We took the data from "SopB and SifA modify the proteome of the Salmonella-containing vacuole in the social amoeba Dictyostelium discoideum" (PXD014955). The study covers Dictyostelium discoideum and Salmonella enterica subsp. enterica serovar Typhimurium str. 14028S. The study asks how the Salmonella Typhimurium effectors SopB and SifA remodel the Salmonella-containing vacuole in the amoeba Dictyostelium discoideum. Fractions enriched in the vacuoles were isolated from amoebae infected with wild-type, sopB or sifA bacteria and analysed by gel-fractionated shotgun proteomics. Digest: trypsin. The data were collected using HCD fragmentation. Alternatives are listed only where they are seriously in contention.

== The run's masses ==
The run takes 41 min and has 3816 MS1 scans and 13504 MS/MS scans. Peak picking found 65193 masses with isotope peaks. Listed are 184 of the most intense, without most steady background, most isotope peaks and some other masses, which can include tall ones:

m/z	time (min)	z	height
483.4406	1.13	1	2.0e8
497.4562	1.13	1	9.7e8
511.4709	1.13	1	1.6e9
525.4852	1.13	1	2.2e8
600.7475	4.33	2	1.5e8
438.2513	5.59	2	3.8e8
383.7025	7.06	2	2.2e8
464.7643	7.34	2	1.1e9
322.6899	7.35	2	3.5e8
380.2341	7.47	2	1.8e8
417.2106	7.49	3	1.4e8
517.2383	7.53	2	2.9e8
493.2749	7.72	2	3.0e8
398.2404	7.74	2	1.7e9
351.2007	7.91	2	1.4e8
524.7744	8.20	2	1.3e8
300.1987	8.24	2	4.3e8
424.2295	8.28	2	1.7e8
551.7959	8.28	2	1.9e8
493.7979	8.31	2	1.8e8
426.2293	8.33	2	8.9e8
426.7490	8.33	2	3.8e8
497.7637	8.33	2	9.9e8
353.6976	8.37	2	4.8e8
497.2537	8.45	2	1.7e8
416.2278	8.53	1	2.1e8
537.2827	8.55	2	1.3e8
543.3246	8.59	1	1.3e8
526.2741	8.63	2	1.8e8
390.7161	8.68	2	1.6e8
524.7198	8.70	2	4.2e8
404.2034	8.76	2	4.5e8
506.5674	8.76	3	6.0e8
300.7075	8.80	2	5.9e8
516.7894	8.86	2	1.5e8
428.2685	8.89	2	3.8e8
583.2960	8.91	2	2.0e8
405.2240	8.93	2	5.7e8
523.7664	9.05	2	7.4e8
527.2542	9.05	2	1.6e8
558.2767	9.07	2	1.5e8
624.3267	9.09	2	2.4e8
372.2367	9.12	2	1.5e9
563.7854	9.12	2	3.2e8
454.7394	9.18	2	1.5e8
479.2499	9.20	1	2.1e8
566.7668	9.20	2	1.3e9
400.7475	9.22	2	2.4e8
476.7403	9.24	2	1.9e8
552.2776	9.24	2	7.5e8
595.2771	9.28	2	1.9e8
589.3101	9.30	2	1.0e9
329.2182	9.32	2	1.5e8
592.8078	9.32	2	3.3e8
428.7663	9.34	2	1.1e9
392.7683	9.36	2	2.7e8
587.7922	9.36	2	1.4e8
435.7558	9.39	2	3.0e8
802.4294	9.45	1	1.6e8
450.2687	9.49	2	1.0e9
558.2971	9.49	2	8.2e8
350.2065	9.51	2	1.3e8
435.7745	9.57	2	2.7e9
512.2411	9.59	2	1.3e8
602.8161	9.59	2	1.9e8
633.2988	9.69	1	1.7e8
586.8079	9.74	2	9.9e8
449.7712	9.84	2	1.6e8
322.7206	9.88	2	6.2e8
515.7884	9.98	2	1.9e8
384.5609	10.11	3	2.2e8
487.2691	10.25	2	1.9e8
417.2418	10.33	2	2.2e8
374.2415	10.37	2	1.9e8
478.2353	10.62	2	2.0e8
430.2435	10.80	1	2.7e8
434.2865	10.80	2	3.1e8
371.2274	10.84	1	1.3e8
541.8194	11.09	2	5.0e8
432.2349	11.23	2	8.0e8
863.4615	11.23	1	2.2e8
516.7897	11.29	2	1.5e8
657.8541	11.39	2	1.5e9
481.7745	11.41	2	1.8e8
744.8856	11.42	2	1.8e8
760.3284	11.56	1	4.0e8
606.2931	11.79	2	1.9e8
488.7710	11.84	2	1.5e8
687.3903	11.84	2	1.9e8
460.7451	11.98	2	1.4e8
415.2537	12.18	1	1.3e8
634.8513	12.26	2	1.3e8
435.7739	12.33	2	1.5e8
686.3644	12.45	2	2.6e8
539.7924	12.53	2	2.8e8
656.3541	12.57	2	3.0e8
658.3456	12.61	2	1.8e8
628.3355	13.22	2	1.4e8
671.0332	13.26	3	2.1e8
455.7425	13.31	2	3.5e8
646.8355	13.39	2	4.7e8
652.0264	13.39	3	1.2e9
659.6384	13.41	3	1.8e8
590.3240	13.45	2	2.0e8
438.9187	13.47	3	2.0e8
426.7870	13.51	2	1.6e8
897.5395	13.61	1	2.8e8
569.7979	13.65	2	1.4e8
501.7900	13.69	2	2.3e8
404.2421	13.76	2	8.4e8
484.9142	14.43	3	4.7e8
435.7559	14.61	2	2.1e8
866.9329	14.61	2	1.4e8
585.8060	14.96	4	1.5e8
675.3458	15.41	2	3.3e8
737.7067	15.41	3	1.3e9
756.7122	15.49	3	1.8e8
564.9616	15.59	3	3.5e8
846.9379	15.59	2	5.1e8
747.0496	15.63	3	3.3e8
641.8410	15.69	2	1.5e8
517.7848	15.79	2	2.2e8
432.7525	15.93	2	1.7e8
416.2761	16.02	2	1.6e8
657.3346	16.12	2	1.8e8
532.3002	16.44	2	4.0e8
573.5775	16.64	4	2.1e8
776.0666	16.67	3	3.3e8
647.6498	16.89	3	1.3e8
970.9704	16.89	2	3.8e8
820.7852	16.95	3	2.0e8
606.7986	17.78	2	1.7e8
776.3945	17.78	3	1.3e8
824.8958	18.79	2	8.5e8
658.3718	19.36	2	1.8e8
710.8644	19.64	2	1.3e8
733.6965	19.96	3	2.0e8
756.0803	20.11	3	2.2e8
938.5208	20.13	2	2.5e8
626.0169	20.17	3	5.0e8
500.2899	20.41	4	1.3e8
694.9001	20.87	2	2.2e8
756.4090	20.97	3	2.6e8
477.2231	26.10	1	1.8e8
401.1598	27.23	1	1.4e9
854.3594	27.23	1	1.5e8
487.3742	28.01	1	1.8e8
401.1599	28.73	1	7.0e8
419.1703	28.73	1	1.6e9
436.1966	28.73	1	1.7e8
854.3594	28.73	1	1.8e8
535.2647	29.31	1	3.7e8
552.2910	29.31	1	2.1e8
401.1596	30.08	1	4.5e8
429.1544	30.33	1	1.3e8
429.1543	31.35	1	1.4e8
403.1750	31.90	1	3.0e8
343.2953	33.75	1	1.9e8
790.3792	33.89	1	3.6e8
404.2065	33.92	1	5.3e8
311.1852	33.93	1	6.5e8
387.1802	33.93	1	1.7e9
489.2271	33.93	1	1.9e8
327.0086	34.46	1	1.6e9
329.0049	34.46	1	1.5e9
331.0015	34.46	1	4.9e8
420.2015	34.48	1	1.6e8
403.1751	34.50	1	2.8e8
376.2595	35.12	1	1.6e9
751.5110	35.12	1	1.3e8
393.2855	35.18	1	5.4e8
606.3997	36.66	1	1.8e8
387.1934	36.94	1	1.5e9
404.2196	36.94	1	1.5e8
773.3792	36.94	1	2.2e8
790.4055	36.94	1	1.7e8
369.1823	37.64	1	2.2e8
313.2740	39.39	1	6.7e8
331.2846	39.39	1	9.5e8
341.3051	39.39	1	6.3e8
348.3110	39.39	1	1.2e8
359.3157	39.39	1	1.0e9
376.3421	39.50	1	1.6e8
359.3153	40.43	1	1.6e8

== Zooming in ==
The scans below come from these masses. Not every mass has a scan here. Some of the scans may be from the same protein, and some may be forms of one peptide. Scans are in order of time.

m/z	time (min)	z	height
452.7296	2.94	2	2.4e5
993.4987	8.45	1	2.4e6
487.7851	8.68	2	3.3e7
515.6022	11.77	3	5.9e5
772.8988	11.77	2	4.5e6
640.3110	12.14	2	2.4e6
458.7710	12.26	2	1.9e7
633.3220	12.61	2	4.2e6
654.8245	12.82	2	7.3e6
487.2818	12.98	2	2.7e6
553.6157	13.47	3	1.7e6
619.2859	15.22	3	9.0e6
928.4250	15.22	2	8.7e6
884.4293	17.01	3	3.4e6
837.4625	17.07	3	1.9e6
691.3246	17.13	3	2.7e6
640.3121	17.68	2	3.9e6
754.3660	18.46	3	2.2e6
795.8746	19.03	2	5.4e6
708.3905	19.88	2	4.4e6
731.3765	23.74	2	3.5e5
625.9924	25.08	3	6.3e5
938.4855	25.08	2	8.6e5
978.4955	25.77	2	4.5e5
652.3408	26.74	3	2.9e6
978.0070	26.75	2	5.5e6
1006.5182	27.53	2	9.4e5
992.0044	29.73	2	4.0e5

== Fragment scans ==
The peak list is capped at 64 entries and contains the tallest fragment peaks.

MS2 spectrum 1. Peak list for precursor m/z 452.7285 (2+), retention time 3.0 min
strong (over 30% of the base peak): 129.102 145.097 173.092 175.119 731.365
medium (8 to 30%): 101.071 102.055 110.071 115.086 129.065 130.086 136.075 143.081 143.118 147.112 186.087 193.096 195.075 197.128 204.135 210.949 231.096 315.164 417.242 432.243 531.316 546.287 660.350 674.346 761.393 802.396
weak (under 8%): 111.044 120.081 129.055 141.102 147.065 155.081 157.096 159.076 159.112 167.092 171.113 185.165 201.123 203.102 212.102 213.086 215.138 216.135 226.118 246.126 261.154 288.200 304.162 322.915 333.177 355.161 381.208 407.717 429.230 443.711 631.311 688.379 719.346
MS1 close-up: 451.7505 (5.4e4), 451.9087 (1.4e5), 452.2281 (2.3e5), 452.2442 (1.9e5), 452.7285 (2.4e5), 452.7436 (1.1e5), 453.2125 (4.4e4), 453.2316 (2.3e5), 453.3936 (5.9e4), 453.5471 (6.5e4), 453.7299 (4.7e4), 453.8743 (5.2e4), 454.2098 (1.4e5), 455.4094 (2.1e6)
Interpreted peaks: {"y1": 175.119, "y2": 304.162, "y3": 417.242, "y4": 546.287, "y5": 674.346, "y6": 731.365, "y7": 802.396, "b2": 173.092, "b2-18": 155.081, "b3-18": 212.102, "a2": 145.097, "precursor-17^2+": 443.711, "imm Q": 101.071, "imm E": 102.055}
Leading candidate: TAGQELER picked at isotope +1 (90%)
Protein: Mitochondrial-processing peptidase subunit alpha-2 (mppA2, Q54F93)

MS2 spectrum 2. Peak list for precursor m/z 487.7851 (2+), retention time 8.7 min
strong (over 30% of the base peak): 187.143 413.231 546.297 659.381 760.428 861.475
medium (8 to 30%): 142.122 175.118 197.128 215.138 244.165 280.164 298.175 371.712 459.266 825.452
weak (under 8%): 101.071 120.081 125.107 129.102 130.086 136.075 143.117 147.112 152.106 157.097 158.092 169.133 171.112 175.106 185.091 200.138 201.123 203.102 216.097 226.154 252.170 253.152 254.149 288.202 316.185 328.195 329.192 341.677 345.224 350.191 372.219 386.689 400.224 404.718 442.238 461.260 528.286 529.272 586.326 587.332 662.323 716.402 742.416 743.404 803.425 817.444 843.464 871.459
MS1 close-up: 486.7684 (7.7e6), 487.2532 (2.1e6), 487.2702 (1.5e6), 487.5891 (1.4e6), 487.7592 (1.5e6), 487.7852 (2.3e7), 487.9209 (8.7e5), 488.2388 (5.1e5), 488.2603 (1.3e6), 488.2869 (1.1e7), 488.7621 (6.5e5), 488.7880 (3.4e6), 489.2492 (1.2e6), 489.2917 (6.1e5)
Interpreted peaks: {"y1": 175.118, "y2": 288.202, "y3": 345.224, "y4": 459.266, "y5": 546.297, "y6": 659.381, "y7": 760.428, "y8": 861.475, "b2": 215.138, "b3": 316.185, "y1-17": 158.092, "y3-17": 328.195, "y4-17": 442.238, "y5-18": 528.286, "y5-17": 529.272, "y7-18": 742.416, "y7-17": 743.404, "y7-18^2+": 371.712, "y8-18": 843.464, "b2-18": 197.128, "b3-18": 298.175, "a2": 187.143, "GI-28 internal": 143.117, "GI internal": 171.112, "TT-28 internal": 175.106, "TT-18 internal": 185.091, "LS internal": 201.123, "TT internal": 203.102}
Leading candidate: ITTLSNGIR (99%)
Protein: Mitochondrial-processing peptidase subunit beta (mppB, Q4W6B5)

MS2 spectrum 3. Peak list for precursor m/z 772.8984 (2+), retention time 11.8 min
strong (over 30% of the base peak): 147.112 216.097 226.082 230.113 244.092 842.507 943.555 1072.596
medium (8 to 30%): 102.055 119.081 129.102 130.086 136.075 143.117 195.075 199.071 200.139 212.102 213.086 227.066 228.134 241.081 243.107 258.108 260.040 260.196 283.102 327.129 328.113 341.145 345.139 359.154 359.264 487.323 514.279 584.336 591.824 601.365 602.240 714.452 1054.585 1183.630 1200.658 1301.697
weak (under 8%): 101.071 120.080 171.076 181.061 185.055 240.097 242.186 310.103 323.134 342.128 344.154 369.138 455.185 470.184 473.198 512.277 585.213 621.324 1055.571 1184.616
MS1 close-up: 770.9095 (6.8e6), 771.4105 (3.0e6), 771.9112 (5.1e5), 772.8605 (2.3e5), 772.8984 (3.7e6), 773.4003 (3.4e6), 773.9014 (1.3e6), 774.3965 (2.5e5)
Interpreted peaks: {"y1": 147.112, "y2": 260.196, "y3": 359.264, "y4": 487.323, "y5": 601.365, "y6": 714.452, "y8": 842.507, "y9": 943.555, "y10": 1072.596, "y11": 1200.658, "y12": 1301.697, "b2": 244.092, "b3": 345.139, "b4": 473.198, "b5": 602.240, "y1-18": 129.102, "y1-17": 130.086, "y2-18": 242.186, "y5-17": 584.336, "y10-18": 1054.585, "y10-17": 1055.571, "y11-17": 1183.630, "y11-18^2+": 591.824, "b2-18": 226.082, "b2-17": 227.066, "b3-18": 327.129, "b3-17": 328.113, "b4-18": 455.185, "b5-17": 585.213, "a2": 216.097, "LN-28 internal": 200.139, "TQ-18 internal": 212.102, "LN internal": 228.134, "TQ internal": 230.113, "QE-18 internal": 240.097, "NQ internal": 243.107, "QE internal": 258.108, "ETQ-18 internal": 341.145, "ETQ internal": 359.154, "imm Q": 101.071, "imm E": 102.055}
Leading candidate: NETQETAGLNQVLK (99%)
Protein: Mitochondrial-processing peptidase subunit alpha-2 (mppA2, Q54F93)

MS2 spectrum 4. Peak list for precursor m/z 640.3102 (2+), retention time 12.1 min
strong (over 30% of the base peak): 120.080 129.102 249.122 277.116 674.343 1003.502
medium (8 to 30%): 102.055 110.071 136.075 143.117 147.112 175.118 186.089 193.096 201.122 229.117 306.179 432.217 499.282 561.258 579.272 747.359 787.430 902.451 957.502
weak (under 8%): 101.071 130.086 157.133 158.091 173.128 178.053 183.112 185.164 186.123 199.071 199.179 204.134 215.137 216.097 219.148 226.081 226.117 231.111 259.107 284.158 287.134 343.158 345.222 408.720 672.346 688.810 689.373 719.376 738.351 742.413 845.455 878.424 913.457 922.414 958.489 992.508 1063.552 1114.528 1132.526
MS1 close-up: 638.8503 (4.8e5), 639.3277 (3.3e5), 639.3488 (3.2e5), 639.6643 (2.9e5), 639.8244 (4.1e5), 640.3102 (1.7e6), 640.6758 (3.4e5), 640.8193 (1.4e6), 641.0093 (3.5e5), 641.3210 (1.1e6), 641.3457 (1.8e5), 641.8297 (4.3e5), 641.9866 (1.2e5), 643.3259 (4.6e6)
Interpreted peaks: {"y1": 175.118, "y3": 432.217, "y4": 561.258, "y5": 674.343, "y6": 787.430, "y7": 902.451, "y8": 1003.502, "b2": 277.116, "y1-17": 158.091, "y2-17": 287.134, "y9-18": 1114.528, "b2-18": 259.107, "a2": 249.122, "S[+27.9949]L-28 internal": 201.122, "S[+27.9949]L internal": 229.117, "imm Q": 101.071, "imm E": 102.055, "imm F": 120.080}
Leading candidate: FETS[+27.9949]LIEQER (90%)
Protein: Mitochondrial-processing peptidase subunit beta (mppB, Q4W6B5)

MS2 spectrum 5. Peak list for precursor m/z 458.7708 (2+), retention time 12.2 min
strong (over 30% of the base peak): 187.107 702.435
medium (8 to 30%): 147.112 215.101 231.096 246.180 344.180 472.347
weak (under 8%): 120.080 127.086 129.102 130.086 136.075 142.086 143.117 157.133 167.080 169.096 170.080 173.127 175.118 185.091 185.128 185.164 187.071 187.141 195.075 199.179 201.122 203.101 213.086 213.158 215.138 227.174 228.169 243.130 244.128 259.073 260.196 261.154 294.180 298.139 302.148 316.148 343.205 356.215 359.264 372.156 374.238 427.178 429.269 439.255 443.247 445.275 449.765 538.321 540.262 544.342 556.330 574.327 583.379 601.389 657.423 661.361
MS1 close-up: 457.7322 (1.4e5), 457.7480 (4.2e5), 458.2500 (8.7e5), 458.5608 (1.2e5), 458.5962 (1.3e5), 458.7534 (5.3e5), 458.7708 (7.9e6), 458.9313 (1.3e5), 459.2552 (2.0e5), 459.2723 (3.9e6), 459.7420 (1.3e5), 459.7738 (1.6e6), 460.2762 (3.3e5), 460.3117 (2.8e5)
Interpreted peaks: {"y1": 147.112, "y2": 246.180, "y3": 359.264, "y4": 472.347, "y5": 601.389, "y6": 702.435, "b2": 215.101, "b3": 316.148, "y1-18": 129.102, "y1-17": 130.086, "y2-18": 228.169, "y5-18": 583.379, "y6-17^2+": 343.205, "b3-18": 298.139, "b4-18": 427.178, "b5-18": 540.262, "a2": 187.107, "precursor-18^2+": 449.765, "VT-28 internal": 173.127, "IV-28 internal": 185.164, "II-28 internal": 199.179, "VT internal": 201.122, "TE-28 internal": 203.101, "TE-18 internal": 213.086, "IV internal": 213.158, "II internal": 227.174, "TE internal": 231.096, "TEI internal": 344.180, "EII internal": 356.215, "VTEI internal": 443.247}
Leading candidate: DVTEIIVK (99%)
Protein: Mitochondrial-processing peptidase subunit alpha-2 (mppA2, Q54F93)

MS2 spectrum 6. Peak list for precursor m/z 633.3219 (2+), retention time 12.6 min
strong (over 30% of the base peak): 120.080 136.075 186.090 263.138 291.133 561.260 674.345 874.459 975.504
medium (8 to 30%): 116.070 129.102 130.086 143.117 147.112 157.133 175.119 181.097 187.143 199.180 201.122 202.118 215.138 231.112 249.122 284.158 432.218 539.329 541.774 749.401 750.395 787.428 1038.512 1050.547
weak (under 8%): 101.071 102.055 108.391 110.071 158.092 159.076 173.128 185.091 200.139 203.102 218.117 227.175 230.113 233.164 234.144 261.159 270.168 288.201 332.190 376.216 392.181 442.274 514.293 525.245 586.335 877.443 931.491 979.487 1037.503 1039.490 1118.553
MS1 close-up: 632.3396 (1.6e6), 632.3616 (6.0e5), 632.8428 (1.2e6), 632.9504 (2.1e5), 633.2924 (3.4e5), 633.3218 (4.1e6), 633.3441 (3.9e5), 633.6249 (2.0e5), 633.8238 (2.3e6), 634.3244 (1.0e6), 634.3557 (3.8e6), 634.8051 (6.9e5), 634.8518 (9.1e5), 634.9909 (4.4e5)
Compared with scan 4, the neutral mass is about 13.98 Da lighter. The peaks in common include that scan's y1, y3, y4, y5 and y6.
Interpreted peaks: {"y1": 175.119, "y3": 432.218, "y4": 561.260, "y5": 674.345, "y6": 787.428, "y7": 874.459, "y8": 975.504, "y9": 1118.553, "b2": 291.133, "b3": 392.181, "y1-17": 158.092, "a2": 263.138, "SL-28 internal": 173.128, "LI-28 internal": 199.180, "SL internal": 201.122, "LI internal": 227.175, "imm Q": 101.071, "imm E": 102.055, "imm F": 120.080}
Leading candidate: FE[+14.0157]TSLIEQER (90%)
Protein: Mitochondrial-processing peptidase subunit beta (mppB, Q4W6B5)

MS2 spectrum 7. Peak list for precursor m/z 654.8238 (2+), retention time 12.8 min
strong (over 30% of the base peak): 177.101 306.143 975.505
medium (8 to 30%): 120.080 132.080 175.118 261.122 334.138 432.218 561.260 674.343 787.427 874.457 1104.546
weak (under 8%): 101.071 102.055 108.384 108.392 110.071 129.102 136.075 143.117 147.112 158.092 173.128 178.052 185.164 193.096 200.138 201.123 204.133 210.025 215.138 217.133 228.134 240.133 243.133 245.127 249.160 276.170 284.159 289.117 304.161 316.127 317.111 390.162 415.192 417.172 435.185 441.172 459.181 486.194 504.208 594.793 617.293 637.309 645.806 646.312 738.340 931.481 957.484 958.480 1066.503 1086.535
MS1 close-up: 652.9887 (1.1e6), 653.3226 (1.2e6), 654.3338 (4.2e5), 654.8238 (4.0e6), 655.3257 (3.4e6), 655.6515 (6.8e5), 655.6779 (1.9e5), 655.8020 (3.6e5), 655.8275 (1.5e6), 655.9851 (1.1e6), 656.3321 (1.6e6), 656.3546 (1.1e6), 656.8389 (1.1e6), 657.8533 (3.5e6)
Compared with scan 4, this peptide measures about 29.03 Da heavier. Shared peaks include that scan's y1, y3, y4, y5 and y6.
Interpreted peaks: {"y1": 175.118, "y2": 304.161, "y3": 432.218, "y4": 561.260, "y5": 674.343, "y6": 787.427, "y7": 874.457, "y8": 975.505, "y9": 1104.546, "b2": 334.138, "b3": 435.185, "y1-17": 158.092, "y3-17": 415.192, "y8-17": 958.480, "y9-18": 1086.535, "b2-18": 316.127, "b3-18": 417.172, "b4-18": 504.208, "b5-18": 617.293, "a1": 177.101, "a2": 306.143, "precursor-17^2+": 646.312, "SL-28 internal": 173.128, "SL internal": 201.123, "IE-28 internal": 215.138, "IE internal": 243.133, "imm Q": 101.071, "imm E": 102.055, "imm F": 120.080}
Leading candidate: [+57.0215]-FETSLIEQER (75%)
Protein: Mitochondrial-processing peptidase subunit beta (mppB, Q4W6B5), if the peptide is right

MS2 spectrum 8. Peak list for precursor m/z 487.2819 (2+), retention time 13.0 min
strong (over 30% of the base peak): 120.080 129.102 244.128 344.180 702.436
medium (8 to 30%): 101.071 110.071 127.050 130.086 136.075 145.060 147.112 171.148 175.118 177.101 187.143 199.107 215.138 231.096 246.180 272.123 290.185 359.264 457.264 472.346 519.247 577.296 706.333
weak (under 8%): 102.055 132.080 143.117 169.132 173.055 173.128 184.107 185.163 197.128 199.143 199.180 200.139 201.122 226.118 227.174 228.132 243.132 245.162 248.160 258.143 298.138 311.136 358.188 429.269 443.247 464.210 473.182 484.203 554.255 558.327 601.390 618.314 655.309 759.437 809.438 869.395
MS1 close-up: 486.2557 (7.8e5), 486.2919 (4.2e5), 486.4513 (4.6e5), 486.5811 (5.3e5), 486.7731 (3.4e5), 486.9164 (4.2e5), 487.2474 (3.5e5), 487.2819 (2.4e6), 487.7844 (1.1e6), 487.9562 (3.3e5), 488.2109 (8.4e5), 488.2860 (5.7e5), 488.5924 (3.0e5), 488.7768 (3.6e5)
Interpreted peaks: {"y1": 147.112, "y2": 246.180, "y3": 359.264, "y4": 472.346, "y5": 601.390, "y6": 702.436, "b1": 173.055, "b2": 272.123, "y1-18": 129.102, "y1-17": 130.086, "b4-18": 484.203, "b7-18": 809.438, "a1": 145.060, "a2": 244.128, "TEI internal": 344.180, "VTEI internal": 443.247, "TEII internal": 457.264, "imm E": 102.055}
Leading candidate: [+57.0215]-DVTEIIVK (50%); D[+57.0215]VTEIIVK (40%)
The peaks do not settle the modification site.
Protein: Mitochondrial-processing peptidase subunit alpha-2 (mppA2, Q54F93)

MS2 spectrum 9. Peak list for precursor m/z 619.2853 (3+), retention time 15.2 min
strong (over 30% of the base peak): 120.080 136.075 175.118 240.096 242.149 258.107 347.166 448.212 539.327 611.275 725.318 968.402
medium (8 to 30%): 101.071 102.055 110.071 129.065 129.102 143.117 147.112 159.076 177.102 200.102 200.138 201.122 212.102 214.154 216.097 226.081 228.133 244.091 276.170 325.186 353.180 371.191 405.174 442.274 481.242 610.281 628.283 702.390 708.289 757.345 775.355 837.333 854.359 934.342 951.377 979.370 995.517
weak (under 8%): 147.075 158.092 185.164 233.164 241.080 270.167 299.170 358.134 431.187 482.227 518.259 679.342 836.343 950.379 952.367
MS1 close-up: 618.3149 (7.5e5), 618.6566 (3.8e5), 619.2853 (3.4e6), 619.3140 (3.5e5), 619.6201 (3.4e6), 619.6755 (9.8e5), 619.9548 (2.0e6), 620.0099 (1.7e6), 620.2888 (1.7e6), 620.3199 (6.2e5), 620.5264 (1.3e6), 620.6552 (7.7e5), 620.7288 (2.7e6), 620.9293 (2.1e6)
Interpreted peaks: {"y1": 175.118, "y3": 347.166, "y4": 448.212, "y5": 611.275, "y6": 725.318, "y7": 854.359, "y8": 968.402, "b2": 258.107, "b3": 371.191, "b6": 775.355, "y1-17": 158.092, "y4-17": 431.187, "y4-17^2+": 216.097, "y6-17": 708.289, "y7-18": 836.343, "y7-17": 837.333, "y8-17": 951.377, "b2-18": 240.096, "b2-17": 241.080, "b3-18": 353.180, "b4-18": 481.242, "b4-17": 482.227, "b5-18": 610.281, "b6-18": 757.345, "a1": 102.055, "TG internal": 159.076, "IN-28 internal": 200.138, "QI-28 internal": 214.154, "NE-18 internal": 226.081, "IN internal": 228.133, "QI internal": 242.149, "NE internal": 244.091, "NEN internal": 358.134, "QEF internal": 405.174, "IQEF internal": 518.259, "imm Q": 101.071, "imm F": 120.080, "imm Y": 136.075}
Leading candidate: EQIQEFINENYTGDR (99%)
Protein: Mitochondrial-processing peptidase subunit beta (mppB, Q4W6B5)

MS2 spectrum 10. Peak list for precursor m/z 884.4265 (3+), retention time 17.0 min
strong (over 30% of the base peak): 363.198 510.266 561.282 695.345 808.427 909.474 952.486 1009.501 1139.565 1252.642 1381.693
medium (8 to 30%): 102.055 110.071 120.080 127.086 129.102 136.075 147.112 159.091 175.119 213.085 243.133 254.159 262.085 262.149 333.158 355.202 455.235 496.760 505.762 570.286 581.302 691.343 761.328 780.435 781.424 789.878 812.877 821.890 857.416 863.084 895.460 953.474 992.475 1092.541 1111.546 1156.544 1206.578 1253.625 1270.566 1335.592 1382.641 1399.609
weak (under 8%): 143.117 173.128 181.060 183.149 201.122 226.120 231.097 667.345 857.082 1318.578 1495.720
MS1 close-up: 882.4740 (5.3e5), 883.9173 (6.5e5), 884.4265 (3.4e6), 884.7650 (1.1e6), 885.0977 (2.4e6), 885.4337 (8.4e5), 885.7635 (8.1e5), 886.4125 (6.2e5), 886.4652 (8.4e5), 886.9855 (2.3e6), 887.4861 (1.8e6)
Interpreted peaks: {"y1": 175.119, "y2": 262.149, "y3": 363.198, "y4": 510.266, "y5": 581.302, "y6": 695.345, "y7": 808.427, "y8": 895.460, "y9": 952.486, "y10": 1009.501, "y11": 1156.544, "y12": 1270.566, "y13": 1399.609, "b2": 254.159, "b3": 355.202, "b6": 667.345, "b7": 780.435, "b8": 909.474, "b8^2+": 455.235, "b9^2+": 505.762, "b10": 1139.565, "b10^2+": 570.286, "b11": 1252.642, "b12": 1381.693, "b12^2+": 691.343, "b13": 1495.720, "b14^2+": 821.890, "y10-17": 992.475, "y11-64": 1092.541, "y12-64": 1206.578, "b9-18^2+": 496.760, "b10-18^2+": 561.282, "b14-18^2+": 812.877, "SI-28 internal": 173.128, "SI internal": 201.122, "ET-18 internal": 213.085, "PQ internal": 226.120, "ET internal": 231.097, "IE internal": 243.133, "NM[+15.9949] internal": 262.085, "imm E": 102.055, "imm F": 120.080}
Leading candidate: RPTPQSIETEIENM[+15.9949]GGSLNAFTSR (99%)
Protein: Mitochondrial-processing peptidase subunit beta (mppB, Q4W6B5)

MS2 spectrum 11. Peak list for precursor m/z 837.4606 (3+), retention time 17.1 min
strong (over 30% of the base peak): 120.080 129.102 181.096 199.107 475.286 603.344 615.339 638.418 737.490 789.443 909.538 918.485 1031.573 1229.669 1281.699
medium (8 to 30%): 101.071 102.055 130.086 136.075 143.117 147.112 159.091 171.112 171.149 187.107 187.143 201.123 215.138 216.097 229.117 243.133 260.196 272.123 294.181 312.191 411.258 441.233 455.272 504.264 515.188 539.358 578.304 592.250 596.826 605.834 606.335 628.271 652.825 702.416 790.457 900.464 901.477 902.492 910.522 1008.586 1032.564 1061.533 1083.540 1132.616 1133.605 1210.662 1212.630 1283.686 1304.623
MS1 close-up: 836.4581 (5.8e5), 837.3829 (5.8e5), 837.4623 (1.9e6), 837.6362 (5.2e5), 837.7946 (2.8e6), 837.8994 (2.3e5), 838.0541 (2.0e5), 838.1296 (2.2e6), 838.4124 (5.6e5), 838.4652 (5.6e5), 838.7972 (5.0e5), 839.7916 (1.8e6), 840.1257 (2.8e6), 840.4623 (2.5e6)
Interpreted peaks: {"y1": 147.112, "y2": 260.196, "y4": 475.286, "y5": 603.344, "y6": 702.416, "y7": 789.443, "y8": 918.485, "y9": 1031.573, "y10": 1132.616, "y11": 1229.669, "y11^2+": 615.339, "b5": 539.358, "b6": 638.418, "b7": 737.490, "b9": 909.538, "b9^2+": 455.272, "b12": 1210.662, "b12^2+": 605.834, "b13": 1281.699, "y1-18": 129.102, "y1-17": 130.086, "y11-17": 1212.630, "y11-18^2+": 606.335, "y12-17": 1283.686, "b12-18^2+": 596.826, "PT-28 internal": 171.112, "PT-18 internal": 181.096, "VS internal": 187.107, "TL-28 internal": 187.143, "PT internal": 199.107, "TL internal": 215.138, "QS internal": 216.097, "IE internal": 243.133, "VGD internal": 272.123, "PTL-18 internal": 294.181, "PTL internal": 312.191, "PTLV internal": 411.258, "PTIE internal": 441.233, "imm Q": 101.071, "imm E": 102.055}
Leading candidate: KPTLVVVGDVSDAPTIESVQSQLK (99%)
Protein: Mitochondrial-processing peptidase subunit alpha-2 (mppA2, Q54F93)

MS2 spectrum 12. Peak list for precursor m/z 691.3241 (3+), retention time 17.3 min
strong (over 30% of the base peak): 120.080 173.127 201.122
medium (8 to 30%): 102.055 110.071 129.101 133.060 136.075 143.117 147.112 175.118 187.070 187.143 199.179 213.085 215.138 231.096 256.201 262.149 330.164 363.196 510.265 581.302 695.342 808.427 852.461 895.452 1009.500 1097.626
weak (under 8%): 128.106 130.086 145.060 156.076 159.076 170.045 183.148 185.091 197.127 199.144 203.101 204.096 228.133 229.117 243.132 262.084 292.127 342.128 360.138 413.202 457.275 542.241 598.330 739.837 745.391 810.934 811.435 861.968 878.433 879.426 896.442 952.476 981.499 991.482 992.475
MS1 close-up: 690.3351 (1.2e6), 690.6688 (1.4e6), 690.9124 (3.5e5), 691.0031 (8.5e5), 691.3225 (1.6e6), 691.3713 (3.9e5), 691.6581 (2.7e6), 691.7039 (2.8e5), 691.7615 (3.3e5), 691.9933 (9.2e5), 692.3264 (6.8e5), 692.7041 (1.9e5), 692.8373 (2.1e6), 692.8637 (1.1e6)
Against scan 10, this peptide measures about 579.31 Da lighter. Recurring here: scan 10's y3, y4, y5, y6, y7, y8, y9 and y10. Moved by the same mass: that scan's b7 to 201.122 (b2 here), b8 to 330.164 (b3 here).
Interpreted peaks: {"y1": 175.118, "y2": 262.149, "y3": 363.196, "y4": 510.265, "y5": 581.302, "y6": 695.342, "y7": 808.427, "y8": 895.452, "y9": 952.476, "y10": 1009.500, "b2": 201.122, "b3": 330.164, "y8-17": 878.433, "y10-18": 991.482, "y10-17": 992.475, "b4-18": 413.202, "b5-18": 542.241, "a2": 173.127, "GS internal": 145.060, "ET-28 internal": 203.101, "ET-18 internal": 213.085, "IE-28 internal": 215.138, "LN internal": 228.133, "ET internal": 231.096, "IE internal": 243.132, "NM[+15.9949] internal": 262.084, "ETE-18 internal": 342.128, "ETE internal": 360.138, "imm E": 102.055, "imm F": 120.080}
Leading candidate: SIETEIENM[+15.9949]GGSLNAFTSR (99%)
Protein: Mitochondrial-processing peptidase subunit beta (mppB, Q4W6B5)

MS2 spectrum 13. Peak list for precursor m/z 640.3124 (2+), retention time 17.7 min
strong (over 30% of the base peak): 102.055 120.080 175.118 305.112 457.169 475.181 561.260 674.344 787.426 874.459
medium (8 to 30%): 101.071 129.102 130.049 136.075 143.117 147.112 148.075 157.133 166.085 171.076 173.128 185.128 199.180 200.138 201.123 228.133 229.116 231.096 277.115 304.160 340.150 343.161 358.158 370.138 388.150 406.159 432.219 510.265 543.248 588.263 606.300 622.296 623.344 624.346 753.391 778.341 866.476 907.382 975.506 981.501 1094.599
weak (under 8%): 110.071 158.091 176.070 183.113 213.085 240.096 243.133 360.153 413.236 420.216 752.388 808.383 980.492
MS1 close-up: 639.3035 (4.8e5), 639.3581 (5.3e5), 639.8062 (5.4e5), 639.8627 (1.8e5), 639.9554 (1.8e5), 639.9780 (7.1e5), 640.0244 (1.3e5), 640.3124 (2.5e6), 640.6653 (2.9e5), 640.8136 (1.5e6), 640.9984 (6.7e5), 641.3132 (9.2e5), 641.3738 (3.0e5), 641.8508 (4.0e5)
Same precursor as scan 4, but 6 min later. A modification may sit on another residue here, which would move the fragments between the two sites. Recurring here: scan 4's y1, y3, y4, y5 and y6.
Interpreted peaks: {"y1": 175.118, "y2": 304.160, "y3": 432.219, "y4": 561.260, "y5": 674.344, "y6": 787.426, "y7": 874.459, "y8": 975.506, "b1": 176.070, "b2": 305.112, "b3": 406.159, "y1-17": 158.091, "y4-18": 543.248, "b3-18": 388.150, "b4-18": 475.181, "b5-18": 588.263, "a1": 148.075, "a2": 277.115, "SL-28 internal": 173.128, "SL-18 internal": 183.113, "SL internal": 201.123, "ET-18 internal": 213.085, "ET internal": 231.096, "IE internal": 243.133, "imm Q": 101.071, "imm E": 102.055, "imm F": 120.080}
Leading candidate: [+27.9949]-FETSLIEQER (90%)
Protein: Mitochondrial-processing peptidase subunit beta (mppB, Q4W6B5)

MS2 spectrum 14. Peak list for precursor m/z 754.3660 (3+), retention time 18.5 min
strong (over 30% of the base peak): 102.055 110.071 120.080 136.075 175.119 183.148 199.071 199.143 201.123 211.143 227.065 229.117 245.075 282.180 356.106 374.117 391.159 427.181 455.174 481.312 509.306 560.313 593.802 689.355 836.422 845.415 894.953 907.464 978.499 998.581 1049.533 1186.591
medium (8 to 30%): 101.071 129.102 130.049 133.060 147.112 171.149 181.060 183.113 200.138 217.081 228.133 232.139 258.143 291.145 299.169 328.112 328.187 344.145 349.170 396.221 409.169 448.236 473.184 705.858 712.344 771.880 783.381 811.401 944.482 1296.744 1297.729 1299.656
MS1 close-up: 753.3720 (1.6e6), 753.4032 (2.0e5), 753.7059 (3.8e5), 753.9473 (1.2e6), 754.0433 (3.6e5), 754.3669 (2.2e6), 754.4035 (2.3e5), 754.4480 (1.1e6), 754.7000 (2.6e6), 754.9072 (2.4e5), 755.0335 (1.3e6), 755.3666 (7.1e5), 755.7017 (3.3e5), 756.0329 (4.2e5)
Interpreted peaks: {"y1": 175.119, "y2": 232.139, "y6": 560.313, "y7": 689.355, "y8": 836.422, "y9": 907.464, "y10": 978.499, "y11": 1049.533, "y12": 1186.591, "y12^2+": 593.802, "y15^2+": 771.880, "y16^2+": 845.415, "y17^2+": 894.953, "y18^2+": 944.482, "b2": 245.075, "b3": 374.117, "b4": 473.184, "y14-17^2+": 705.858, "b2-18": 227.065, "b3-18": 356.106, "b4-18": 455.174, "a1": 102.055, "a2": 217.081, "VV-28 internal": 171.149, "VV internal": 199.143, "EV-28 internal": 201.123, "EV internal": 229.117, "EVV internal": 328.187, "DEV internal": 344.145, "FDQ internal": 391.159, "imm Q": 101.071, "imm H": 110.071, "imm F": 120.080}
Leading candidate: EDEVVFDQLHAAAFQ[+0.9840]GSALGR (99%)
Protein: Mitochondrial-processing peptidase subunit beta (mppB, Q4W6B5)

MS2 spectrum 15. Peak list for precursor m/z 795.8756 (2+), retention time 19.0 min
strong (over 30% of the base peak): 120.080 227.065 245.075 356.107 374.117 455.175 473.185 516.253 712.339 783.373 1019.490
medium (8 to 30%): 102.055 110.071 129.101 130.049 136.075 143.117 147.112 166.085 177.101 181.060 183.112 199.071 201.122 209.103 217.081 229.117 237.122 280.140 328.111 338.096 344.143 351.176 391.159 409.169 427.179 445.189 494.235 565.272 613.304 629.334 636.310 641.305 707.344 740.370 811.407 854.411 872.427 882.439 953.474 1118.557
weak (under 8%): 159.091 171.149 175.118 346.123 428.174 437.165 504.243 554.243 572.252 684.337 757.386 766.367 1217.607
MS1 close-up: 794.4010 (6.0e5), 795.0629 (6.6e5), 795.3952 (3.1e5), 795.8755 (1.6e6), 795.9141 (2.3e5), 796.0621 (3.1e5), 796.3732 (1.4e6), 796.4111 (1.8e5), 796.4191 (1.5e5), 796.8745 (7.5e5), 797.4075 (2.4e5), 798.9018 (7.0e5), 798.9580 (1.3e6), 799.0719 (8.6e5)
Against scan 14, this peptide measures about 670.34 Da lighter. The peaks in common include scan 14's b2, b3 and b4. Moved by the same mass: that scan's y8 to 166.085 (y1 here), y9 to 237.122 (y2 here), y12 to 516.253 (y5 here).
Interpreted peaks: {"y1": 166.085, "y2": 237.122, "y5": 516.253, "y6": 629.334, "y8": 872.427, "y9": 1019.490, "y10": 1118.557, "b2": 245.075, "b3": 374.117, "b4": 473.185, "b5": 572.252, "y7-17": 740.370, "y8-18": 854.411, "b2-18": 227.065, "b3-18": 356.107, "b4-18": 455.175, "b5-18": 554.243, "a1": 102.055, "a2": 217.081, "a3": 346.123, "a4": 445.189, "EV-28 internal": 201.122, "HA internal": 209.103, "EV internal": 229.117, "HAA internal": 280.140, "DEV internal": 344.143, "HAAA internal": 351.176, "FDQ internal": 391.159, "DQLH internal": 494.235, "FDQL internal": 504.243, "imm H": 110.071, "imm F": 120.080}
Leading candidate: EDEVVFDQLHAAAF (99%)
Protein: Mitochondrial-processing peptidase subunit beta (mppB, Q4W6B5)

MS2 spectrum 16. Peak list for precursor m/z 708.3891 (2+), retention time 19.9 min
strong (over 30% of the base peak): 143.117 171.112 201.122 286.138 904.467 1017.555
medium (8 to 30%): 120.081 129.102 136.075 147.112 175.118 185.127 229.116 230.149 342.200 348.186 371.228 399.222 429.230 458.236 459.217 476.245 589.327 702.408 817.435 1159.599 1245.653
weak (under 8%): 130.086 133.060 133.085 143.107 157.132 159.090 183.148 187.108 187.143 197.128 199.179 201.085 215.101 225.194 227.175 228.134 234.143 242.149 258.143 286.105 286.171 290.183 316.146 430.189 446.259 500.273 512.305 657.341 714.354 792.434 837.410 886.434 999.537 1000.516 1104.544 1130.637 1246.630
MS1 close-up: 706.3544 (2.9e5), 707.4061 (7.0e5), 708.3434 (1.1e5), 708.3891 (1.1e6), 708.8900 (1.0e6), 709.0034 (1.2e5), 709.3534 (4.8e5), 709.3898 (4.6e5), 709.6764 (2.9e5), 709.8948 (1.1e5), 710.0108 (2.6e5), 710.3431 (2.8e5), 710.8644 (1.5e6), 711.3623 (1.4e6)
Interpreted peaks: {"y1": 147.112, "y2": 234.143, "y3": 348.186, "y4": 476.245, "y5": 589.327, "y6": 702.408, "y7": 817.435, "y8": 904.467, "y9": 1017.555, "y10": 1130.637, "y11": 1245.653, "b2": 171.112, "b3": 286.138, "b4": 399.222, "b5": 512.305, "y1-18": 129.102, "y1-17": 130.086, "y4-18": 458.236, "y4-17": 459.217, "y9-18": 999.537, "y9-17": 1000.516, "y9-18^2+": 500.273, "a2": 143.117, "a3": 258.143, "a4": 371.228, "VD-28 internal": 187.108, "IL-28 internal": 199.179, "LS internal": 201.122, "VD internal": 215.101, "IL internal": 227.175, "DI internal": 229.116, "LQ internal": 242.149, "LSD internal": 316.146, "DIL internal": 342.200, "DILS internal": 429.230}
Leading candidate: AVDILSDILQNSK (99%)
Protein: Mitochondrial-processing peptidase subunit beta (mppB, Q4W6B5)

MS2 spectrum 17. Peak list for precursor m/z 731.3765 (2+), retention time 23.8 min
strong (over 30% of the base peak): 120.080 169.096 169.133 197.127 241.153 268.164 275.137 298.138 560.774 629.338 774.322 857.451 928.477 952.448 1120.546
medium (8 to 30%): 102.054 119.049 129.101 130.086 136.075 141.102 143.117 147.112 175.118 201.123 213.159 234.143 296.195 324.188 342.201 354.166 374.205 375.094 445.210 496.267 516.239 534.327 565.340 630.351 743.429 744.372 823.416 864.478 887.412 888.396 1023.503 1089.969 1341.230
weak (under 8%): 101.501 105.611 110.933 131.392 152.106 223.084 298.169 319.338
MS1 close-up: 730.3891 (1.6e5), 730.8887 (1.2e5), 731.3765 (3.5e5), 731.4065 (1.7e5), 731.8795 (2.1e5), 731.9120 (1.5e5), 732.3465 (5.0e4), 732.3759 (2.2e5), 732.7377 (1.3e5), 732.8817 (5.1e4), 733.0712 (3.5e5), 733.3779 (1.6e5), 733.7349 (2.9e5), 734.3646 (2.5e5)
Interpreted peaks: {"y1": 147.112, "y2": 234.143, "y7": 823.416, "y8": 952.448, "y9": 1023.503, "y10": 1120.546, "y10^2+": 560.774, "b2": 241.153, "b3": 342.201, "y1-18": 129.101, "y1-17": 130.086, "b3-18": 324.188, "a2": 213.159, "PAE internal": 298.138, "PAEFA internal": 516.239, "imm E": 102.054, "imm F": 120.080}
Leading candidate: [+27.9949]-VLTPAEFAEEISK (70%)
Protein: Mitochondrial-processing peptidase subunit alpha-2 (mppA2, Q54F93), if the peptide is right

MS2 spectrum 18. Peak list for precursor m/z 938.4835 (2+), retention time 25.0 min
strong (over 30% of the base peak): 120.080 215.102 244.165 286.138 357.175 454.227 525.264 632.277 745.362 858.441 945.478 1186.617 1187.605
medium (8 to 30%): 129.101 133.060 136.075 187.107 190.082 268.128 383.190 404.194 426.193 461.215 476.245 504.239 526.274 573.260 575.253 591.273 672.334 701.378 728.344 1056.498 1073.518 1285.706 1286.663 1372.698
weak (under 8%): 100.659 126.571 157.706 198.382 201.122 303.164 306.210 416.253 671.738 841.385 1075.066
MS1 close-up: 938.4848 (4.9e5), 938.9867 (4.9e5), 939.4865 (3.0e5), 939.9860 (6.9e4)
Interpreted peaks: {"y2": 244.165, "y3": 404.194, "y4": 461.215, "y5": 575.253, "y6": 632.277, "y7": 745.362, "y8": 858.441, "y9": 945.478, "y11": 1186.617, "b2": 215.102, "b3": 286.138, "b4": 357.175, "b5": 504.239, "b6": 591.273, "y1-18": 129.101, "y7-17": 728.344, "y10-17": 1056.498, "b3-18": 268.128, "b6-18": 573.260, "b7-18": 672.334, "a2": 187.107, "a5": 476.245, "SI internal": 201.122, "imm F": 120.080}
Leading candidate: DVAAFSVLQSILGNGC[+57.0215]PK (99%)
Protein: Mitochondrial-processing peptidase subunit alpha-2 (mppA2, Q54F93)

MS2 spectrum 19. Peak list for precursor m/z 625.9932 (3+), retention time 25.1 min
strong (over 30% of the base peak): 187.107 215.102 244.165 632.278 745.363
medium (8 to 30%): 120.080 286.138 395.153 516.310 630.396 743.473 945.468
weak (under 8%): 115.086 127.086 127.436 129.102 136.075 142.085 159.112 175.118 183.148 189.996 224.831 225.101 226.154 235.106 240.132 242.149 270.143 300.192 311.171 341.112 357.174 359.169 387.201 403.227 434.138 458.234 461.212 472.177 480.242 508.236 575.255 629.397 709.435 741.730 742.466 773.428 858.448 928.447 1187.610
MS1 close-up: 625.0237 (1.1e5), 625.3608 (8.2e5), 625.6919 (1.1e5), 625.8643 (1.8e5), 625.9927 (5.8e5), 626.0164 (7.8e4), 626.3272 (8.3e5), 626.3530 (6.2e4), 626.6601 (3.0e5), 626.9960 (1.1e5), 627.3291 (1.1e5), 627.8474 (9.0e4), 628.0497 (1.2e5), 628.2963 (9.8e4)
The same neutral mass as scan 18, at another charge and at about the same time. Recurring here: scan 18's b4, y2, y4, y5, y6, y7, y8 and y9.
Interpreted peaks: {"y2": 244.165, "y4": 461.212, "y5": 575.255, "y6": 632.278, "y7": 745.363, "y8": 858.448, "y9": 945.468, "b2": 215.102, "b3": 286.138, "b4": 357.174, "y1-18": 129.102, "y2-18": 226.154, "y9-17": 928.447, "a2": 187.107, "FS internal": 235.106, "LQ internal": 242.149, "SVL internal": 300.192, "imm F": 120.080}
Leading candidate: DVAAFSVLQSILGNGC[+57.0215]PK (99%)
Protein: Mitochondrial-processing peptidase subunit alpha-2 (mppA2, Q54F93)

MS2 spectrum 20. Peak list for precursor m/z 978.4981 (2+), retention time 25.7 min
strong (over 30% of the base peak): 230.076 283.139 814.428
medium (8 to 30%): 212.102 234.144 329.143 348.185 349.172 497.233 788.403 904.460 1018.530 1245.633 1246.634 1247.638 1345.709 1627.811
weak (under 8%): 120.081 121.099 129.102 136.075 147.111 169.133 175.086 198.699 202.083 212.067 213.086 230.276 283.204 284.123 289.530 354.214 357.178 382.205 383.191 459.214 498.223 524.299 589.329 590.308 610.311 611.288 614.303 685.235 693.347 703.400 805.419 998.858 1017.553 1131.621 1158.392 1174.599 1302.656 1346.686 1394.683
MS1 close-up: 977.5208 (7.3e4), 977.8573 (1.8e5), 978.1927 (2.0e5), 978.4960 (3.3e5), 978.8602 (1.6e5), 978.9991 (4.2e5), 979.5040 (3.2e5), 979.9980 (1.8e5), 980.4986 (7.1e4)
Interpreted peaks: {"y1": 147.111, "y2": 234.144, "y3": 349.172, "y5": 590.308, "y6": 703.400, "y9": 1018.530, "y10": 1131.621, "y11": 1246.634, "y12": 1345.709, "y15^2+": 814.428, "b2": 230.076, "b3": 329.143, "b6": 611.288, "y1-18": 129.102, "y4-18": 459.214, "y15-18^2+": 805.419, "b2-18": 212.067, "a2": 202.083, "PN internal": 212.102, "PNA internal": 283.139, "LQN[+0.9840] internal": 357.178, "VPNA internal": 382.205, "PNAVD internal": 497.233, "y11 isotope": 1247.638}
Leading candidate: DNVPNAVDILSDILQN[+0.9840]SK (50%); DNVPNAVDILSDILQ[+0.9840]NSK (35%)
The peaks do not settle the modification site.
Protein: Mitochondrial-processing peptidase subunit beta (mppB, Q4W6B5)

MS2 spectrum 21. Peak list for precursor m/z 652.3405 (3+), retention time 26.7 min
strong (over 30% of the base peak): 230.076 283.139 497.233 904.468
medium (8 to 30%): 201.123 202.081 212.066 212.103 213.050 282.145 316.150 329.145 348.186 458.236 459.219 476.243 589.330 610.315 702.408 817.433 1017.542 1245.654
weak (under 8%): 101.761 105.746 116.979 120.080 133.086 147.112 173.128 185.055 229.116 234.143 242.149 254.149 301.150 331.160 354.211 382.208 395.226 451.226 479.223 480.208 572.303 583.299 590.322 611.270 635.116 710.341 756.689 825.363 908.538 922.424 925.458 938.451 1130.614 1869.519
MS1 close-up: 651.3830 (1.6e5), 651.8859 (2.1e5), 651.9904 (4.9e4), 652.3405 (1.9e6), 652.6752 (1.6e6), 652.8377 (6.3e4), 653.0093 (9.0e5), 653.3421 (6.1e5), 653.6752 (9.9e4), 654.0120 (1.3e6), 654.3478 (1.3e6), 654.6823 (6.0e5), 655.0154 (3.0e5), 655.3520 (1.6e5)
Against scan 16, the neutral mass is about 539.24 Da heavier. Shared peaks include scan 16's y4, y5, y6, y7, y8, y9, y10 and y11. Moved by the same mass: that scan's b2 to 710.341 (b7 here), b3 to 825.363 (b8 here), b4 to 938.451 (b9 here).
Interpreted peaks: {"y1": 147.112, "y2": 234.143, "y3": 348.186, "y4": 476.243, "y5": 589.330, "y6": 702.408, "y7": 817.433, "y8": 904.468, "y9": 1017.542, "y10": 1130.614, "y11": 1245.654, "b2": 230.076, "b3": 329.145, "b6": 611.270, "b7": 710.341, "b8": 825.363, "b9": 938.451, "y3-17": 331.160, "y4-18": 458.236, "y4-17": 459.219, "y5-17": 572.303, "b2-18": 212.066, "b2-17": 213.050, "a2": 202.081, "a3": 301.150, "LS-28 internal": 173.128, "LS internal": 201.123, "PN internal": 212.103, "DI internal": 229.116, "LQ internal": 242.149, "PNA internal": 283.139, "LSD internal": 316.150, "VPNA internal": 382.208, "PNAVD internal": 497.233, "PNAVDI internal": 610.315}
Leading candidate: DNVPNAVDILSDILQNSK (98%)
Protein: Mitochondrial-processing peptidase subunit beta (mppB, Q4W6B5)

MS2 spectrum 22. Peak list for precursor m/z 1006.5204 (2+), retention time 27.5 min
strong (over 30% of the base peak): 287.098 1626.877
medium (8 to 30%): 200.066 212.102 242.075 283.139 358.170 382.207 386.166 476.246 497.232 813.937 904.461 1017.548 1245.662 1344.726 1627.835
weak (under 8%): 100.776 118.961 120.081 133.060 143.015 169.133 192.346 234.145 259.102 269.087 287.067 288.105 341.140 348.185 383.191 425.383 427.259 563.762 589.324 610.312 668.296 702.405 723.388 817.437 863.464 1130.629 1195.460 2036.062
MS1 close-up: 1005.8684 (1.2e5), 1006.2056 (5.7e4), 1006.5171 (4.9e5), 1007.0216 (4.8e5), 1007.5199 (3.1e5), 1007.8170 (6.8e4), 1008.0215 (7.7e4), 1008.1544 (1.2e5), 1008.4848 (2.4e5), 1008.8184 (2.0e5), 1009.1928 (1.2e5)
Relative to scan 21, the neutral mass is about 57.03 Da heavier. The peaks in common include scan 21's y4, y5, y6, y7, y8, y9, y10 and y11. Moved by the same mass: scan 21's b2 to 287.098, b3 to 386.166, b6 to 668.296.
Interpreted peaks: {"y2": 234.145, "y3": 348.185, "y4": 476.246, "y5": 589.324, "y6": 702.405, "y7": 817.437, "y8": 904.461, "y9": 1017.548, "y10": 1130.629, "y11": 1245.662, "y12": 1344.726, "y15": 1626.877, "y15^2+": 813.937, "y16^2+": 863.464, "b2": 287.098, "b3": 386.166, "b6": 668.296, "b2-18": 269.087, "a2": 259.102, "a3": 358.170, "PN internal": 212.102, "PNA internal": 283.139, "VPNA internal": 382.207, "PNAVD internal": 497.232, "PNAVDI internal": 610.312}
Leading candidate: [+57.0215]-DNVPNAVDILSDILQNSK (50%); D[+57.0215]NVPNAVDILSDILQNSK (20%)
The peaks do not settle the modification site.
Protein: Mitochondrial-processing peptidase subunit beta (mppB, Q4W6B5), if the peptide is right

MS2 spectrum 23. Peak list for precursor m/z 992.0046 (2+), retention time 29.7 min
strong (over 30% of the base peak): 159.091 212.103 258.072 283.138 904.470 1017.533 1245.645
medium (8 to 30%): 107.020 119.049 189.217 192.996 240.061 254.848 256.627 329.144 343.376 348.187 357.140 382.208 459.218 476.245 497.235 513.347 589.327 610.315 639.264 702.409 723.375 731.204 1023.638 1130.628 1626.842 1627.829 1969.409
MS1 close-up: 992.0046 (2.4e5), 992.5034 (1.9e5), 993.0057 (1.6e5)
Relative to scan 21, the neutral mass is about 27.99 Da heavier. The peaks in common include scan 21's y3, y4, y5, y6, y8, y9, y10 and y11. Moved by the same mass: that scan's b2 to 258.072, b3 to 357.140, b6 to 639.264.
Interpreted peaks: {"y3": 348.187, "y4": 476.245, "y5": 589.327, "y6": 702.409, "y8": 904.470, "y9": 1017.533, "y10": 1130.628, "y11": 1245.645, "y15": 1626.842, "b2": 258.072, "b3": 357.140, "b6": 639.264, "y4-17": 459.218, "b2-18": 240.061, "a3": 329.144, "PN internal": 212.103, "PNA internal": 283.138, "VPNA internal": 382.208, "PNAVD internal": 497.235, "PNAVDI internal": 610.315}
Leading candidate: [+27.9949]-DNVPNAVDILSDILQNSK (80%)
Protein: Mitochondrial-processing peptidase subunit beta (mppB, Q4W6B5), if the peptide is right

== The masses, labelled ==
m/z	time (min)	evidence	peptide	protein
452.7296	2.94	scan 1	TAGQELER picked at isotope +1	mppA2
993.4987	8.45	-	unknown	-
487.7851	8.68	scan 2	ITTLSNGIR	mppB
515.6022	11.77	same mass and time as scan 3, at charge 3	NETQETAGLNQVLK	mppA2
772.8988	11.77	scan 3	NETQETAGLNQVLK	mppA2
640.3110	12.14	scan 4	FETS[+27.9949]LIEQER	mppB
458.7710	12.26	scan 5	DVTEIIVK	mppA2
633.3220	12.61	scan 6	FE[+14.0157]TSLIEQER	mppB
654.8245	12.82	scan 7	[+57.0215]-FETSLIEQER (uncertain)	mppB, if the peptide is right
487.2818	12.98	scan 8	[+57.0215]-DVTEIIVK (site uncertain)	mppA2
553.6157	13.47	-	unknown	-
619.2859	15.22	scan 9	EQIQEFINENYTGDR	mppB
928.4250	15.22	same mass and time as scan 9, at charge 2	EQIQEFINENYTGDR	mppB
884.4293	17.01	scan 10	RPTPQSIETEIENM[+15.9949]GGSLNAFTSR	mppB
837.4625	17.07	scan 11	KPTLVVVGDVSDAPTIESVQSQLK	mppA2
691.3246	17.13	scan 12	SIETEIENM[+15.9949]GGSLNAFTSR	mppB
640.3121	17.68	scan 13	[+27.9949]-FETSLIEQER	mppB
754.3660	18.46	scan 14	EDEVVFDQLHAAAFQ[+0.9840]GSALGR	mppB
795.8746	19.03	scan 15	EDEVVFDQLHAAAF	mppB
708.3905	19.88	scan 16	AVDILSDILQNSK	mppB
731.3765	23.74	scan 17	[+27.9949]-VLTPAEFAEEISK (uncertain)	mppA2, if the peptide is right
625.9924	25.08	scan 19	DVAAFSVLQSILGNGC[+57.0215]PK	mppA2
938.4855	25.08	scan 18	DVAAFSVLQSILGNGC[+57.0215]PK	mppA2
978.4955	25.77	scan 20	DNVPNAVDILSDILQN[+0.9840]SK (site uncertain)	mppB
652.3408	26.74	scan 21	DNVPNAVDILSDILQNSK	mppB
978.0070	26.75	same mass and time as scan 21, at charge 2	DNVPNAVDILSDILQNSK	mppB
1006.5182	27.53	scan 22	[+57.0215]-DNVPNAVDILSDILQNSK (uncertain)	mppB, if the peptide is right
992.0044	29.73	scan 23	[+27.9949]-DNVPNAVDILSDILQNSK (uncertain)	mppB, if the peptide is right

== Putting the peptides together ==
- Scans 1, 3, 5, 8, 11, 18 and 19: 5 peptides of Mitochondrial-processing peptidase subunit alpha-2 (mppA2, Q54F93). These scans cover residues 57-70, 138-145, 270-287, 352-359 and 421-444 of its 445 residues. Scan 17 may belong here too.
- Scans 2, 4, 6, 9, 10, 12, 13, 14, 15, 16, 20 and 21: 9 peptides of Mitochondrial-processing peptidase subunit beta (mppB, Q4W6B5). These scans cover residues 37-45, 91-114, 126-153, 167-187 and 202-216 of its 469 residues. Scans 7, 22 and 23 may belong here too.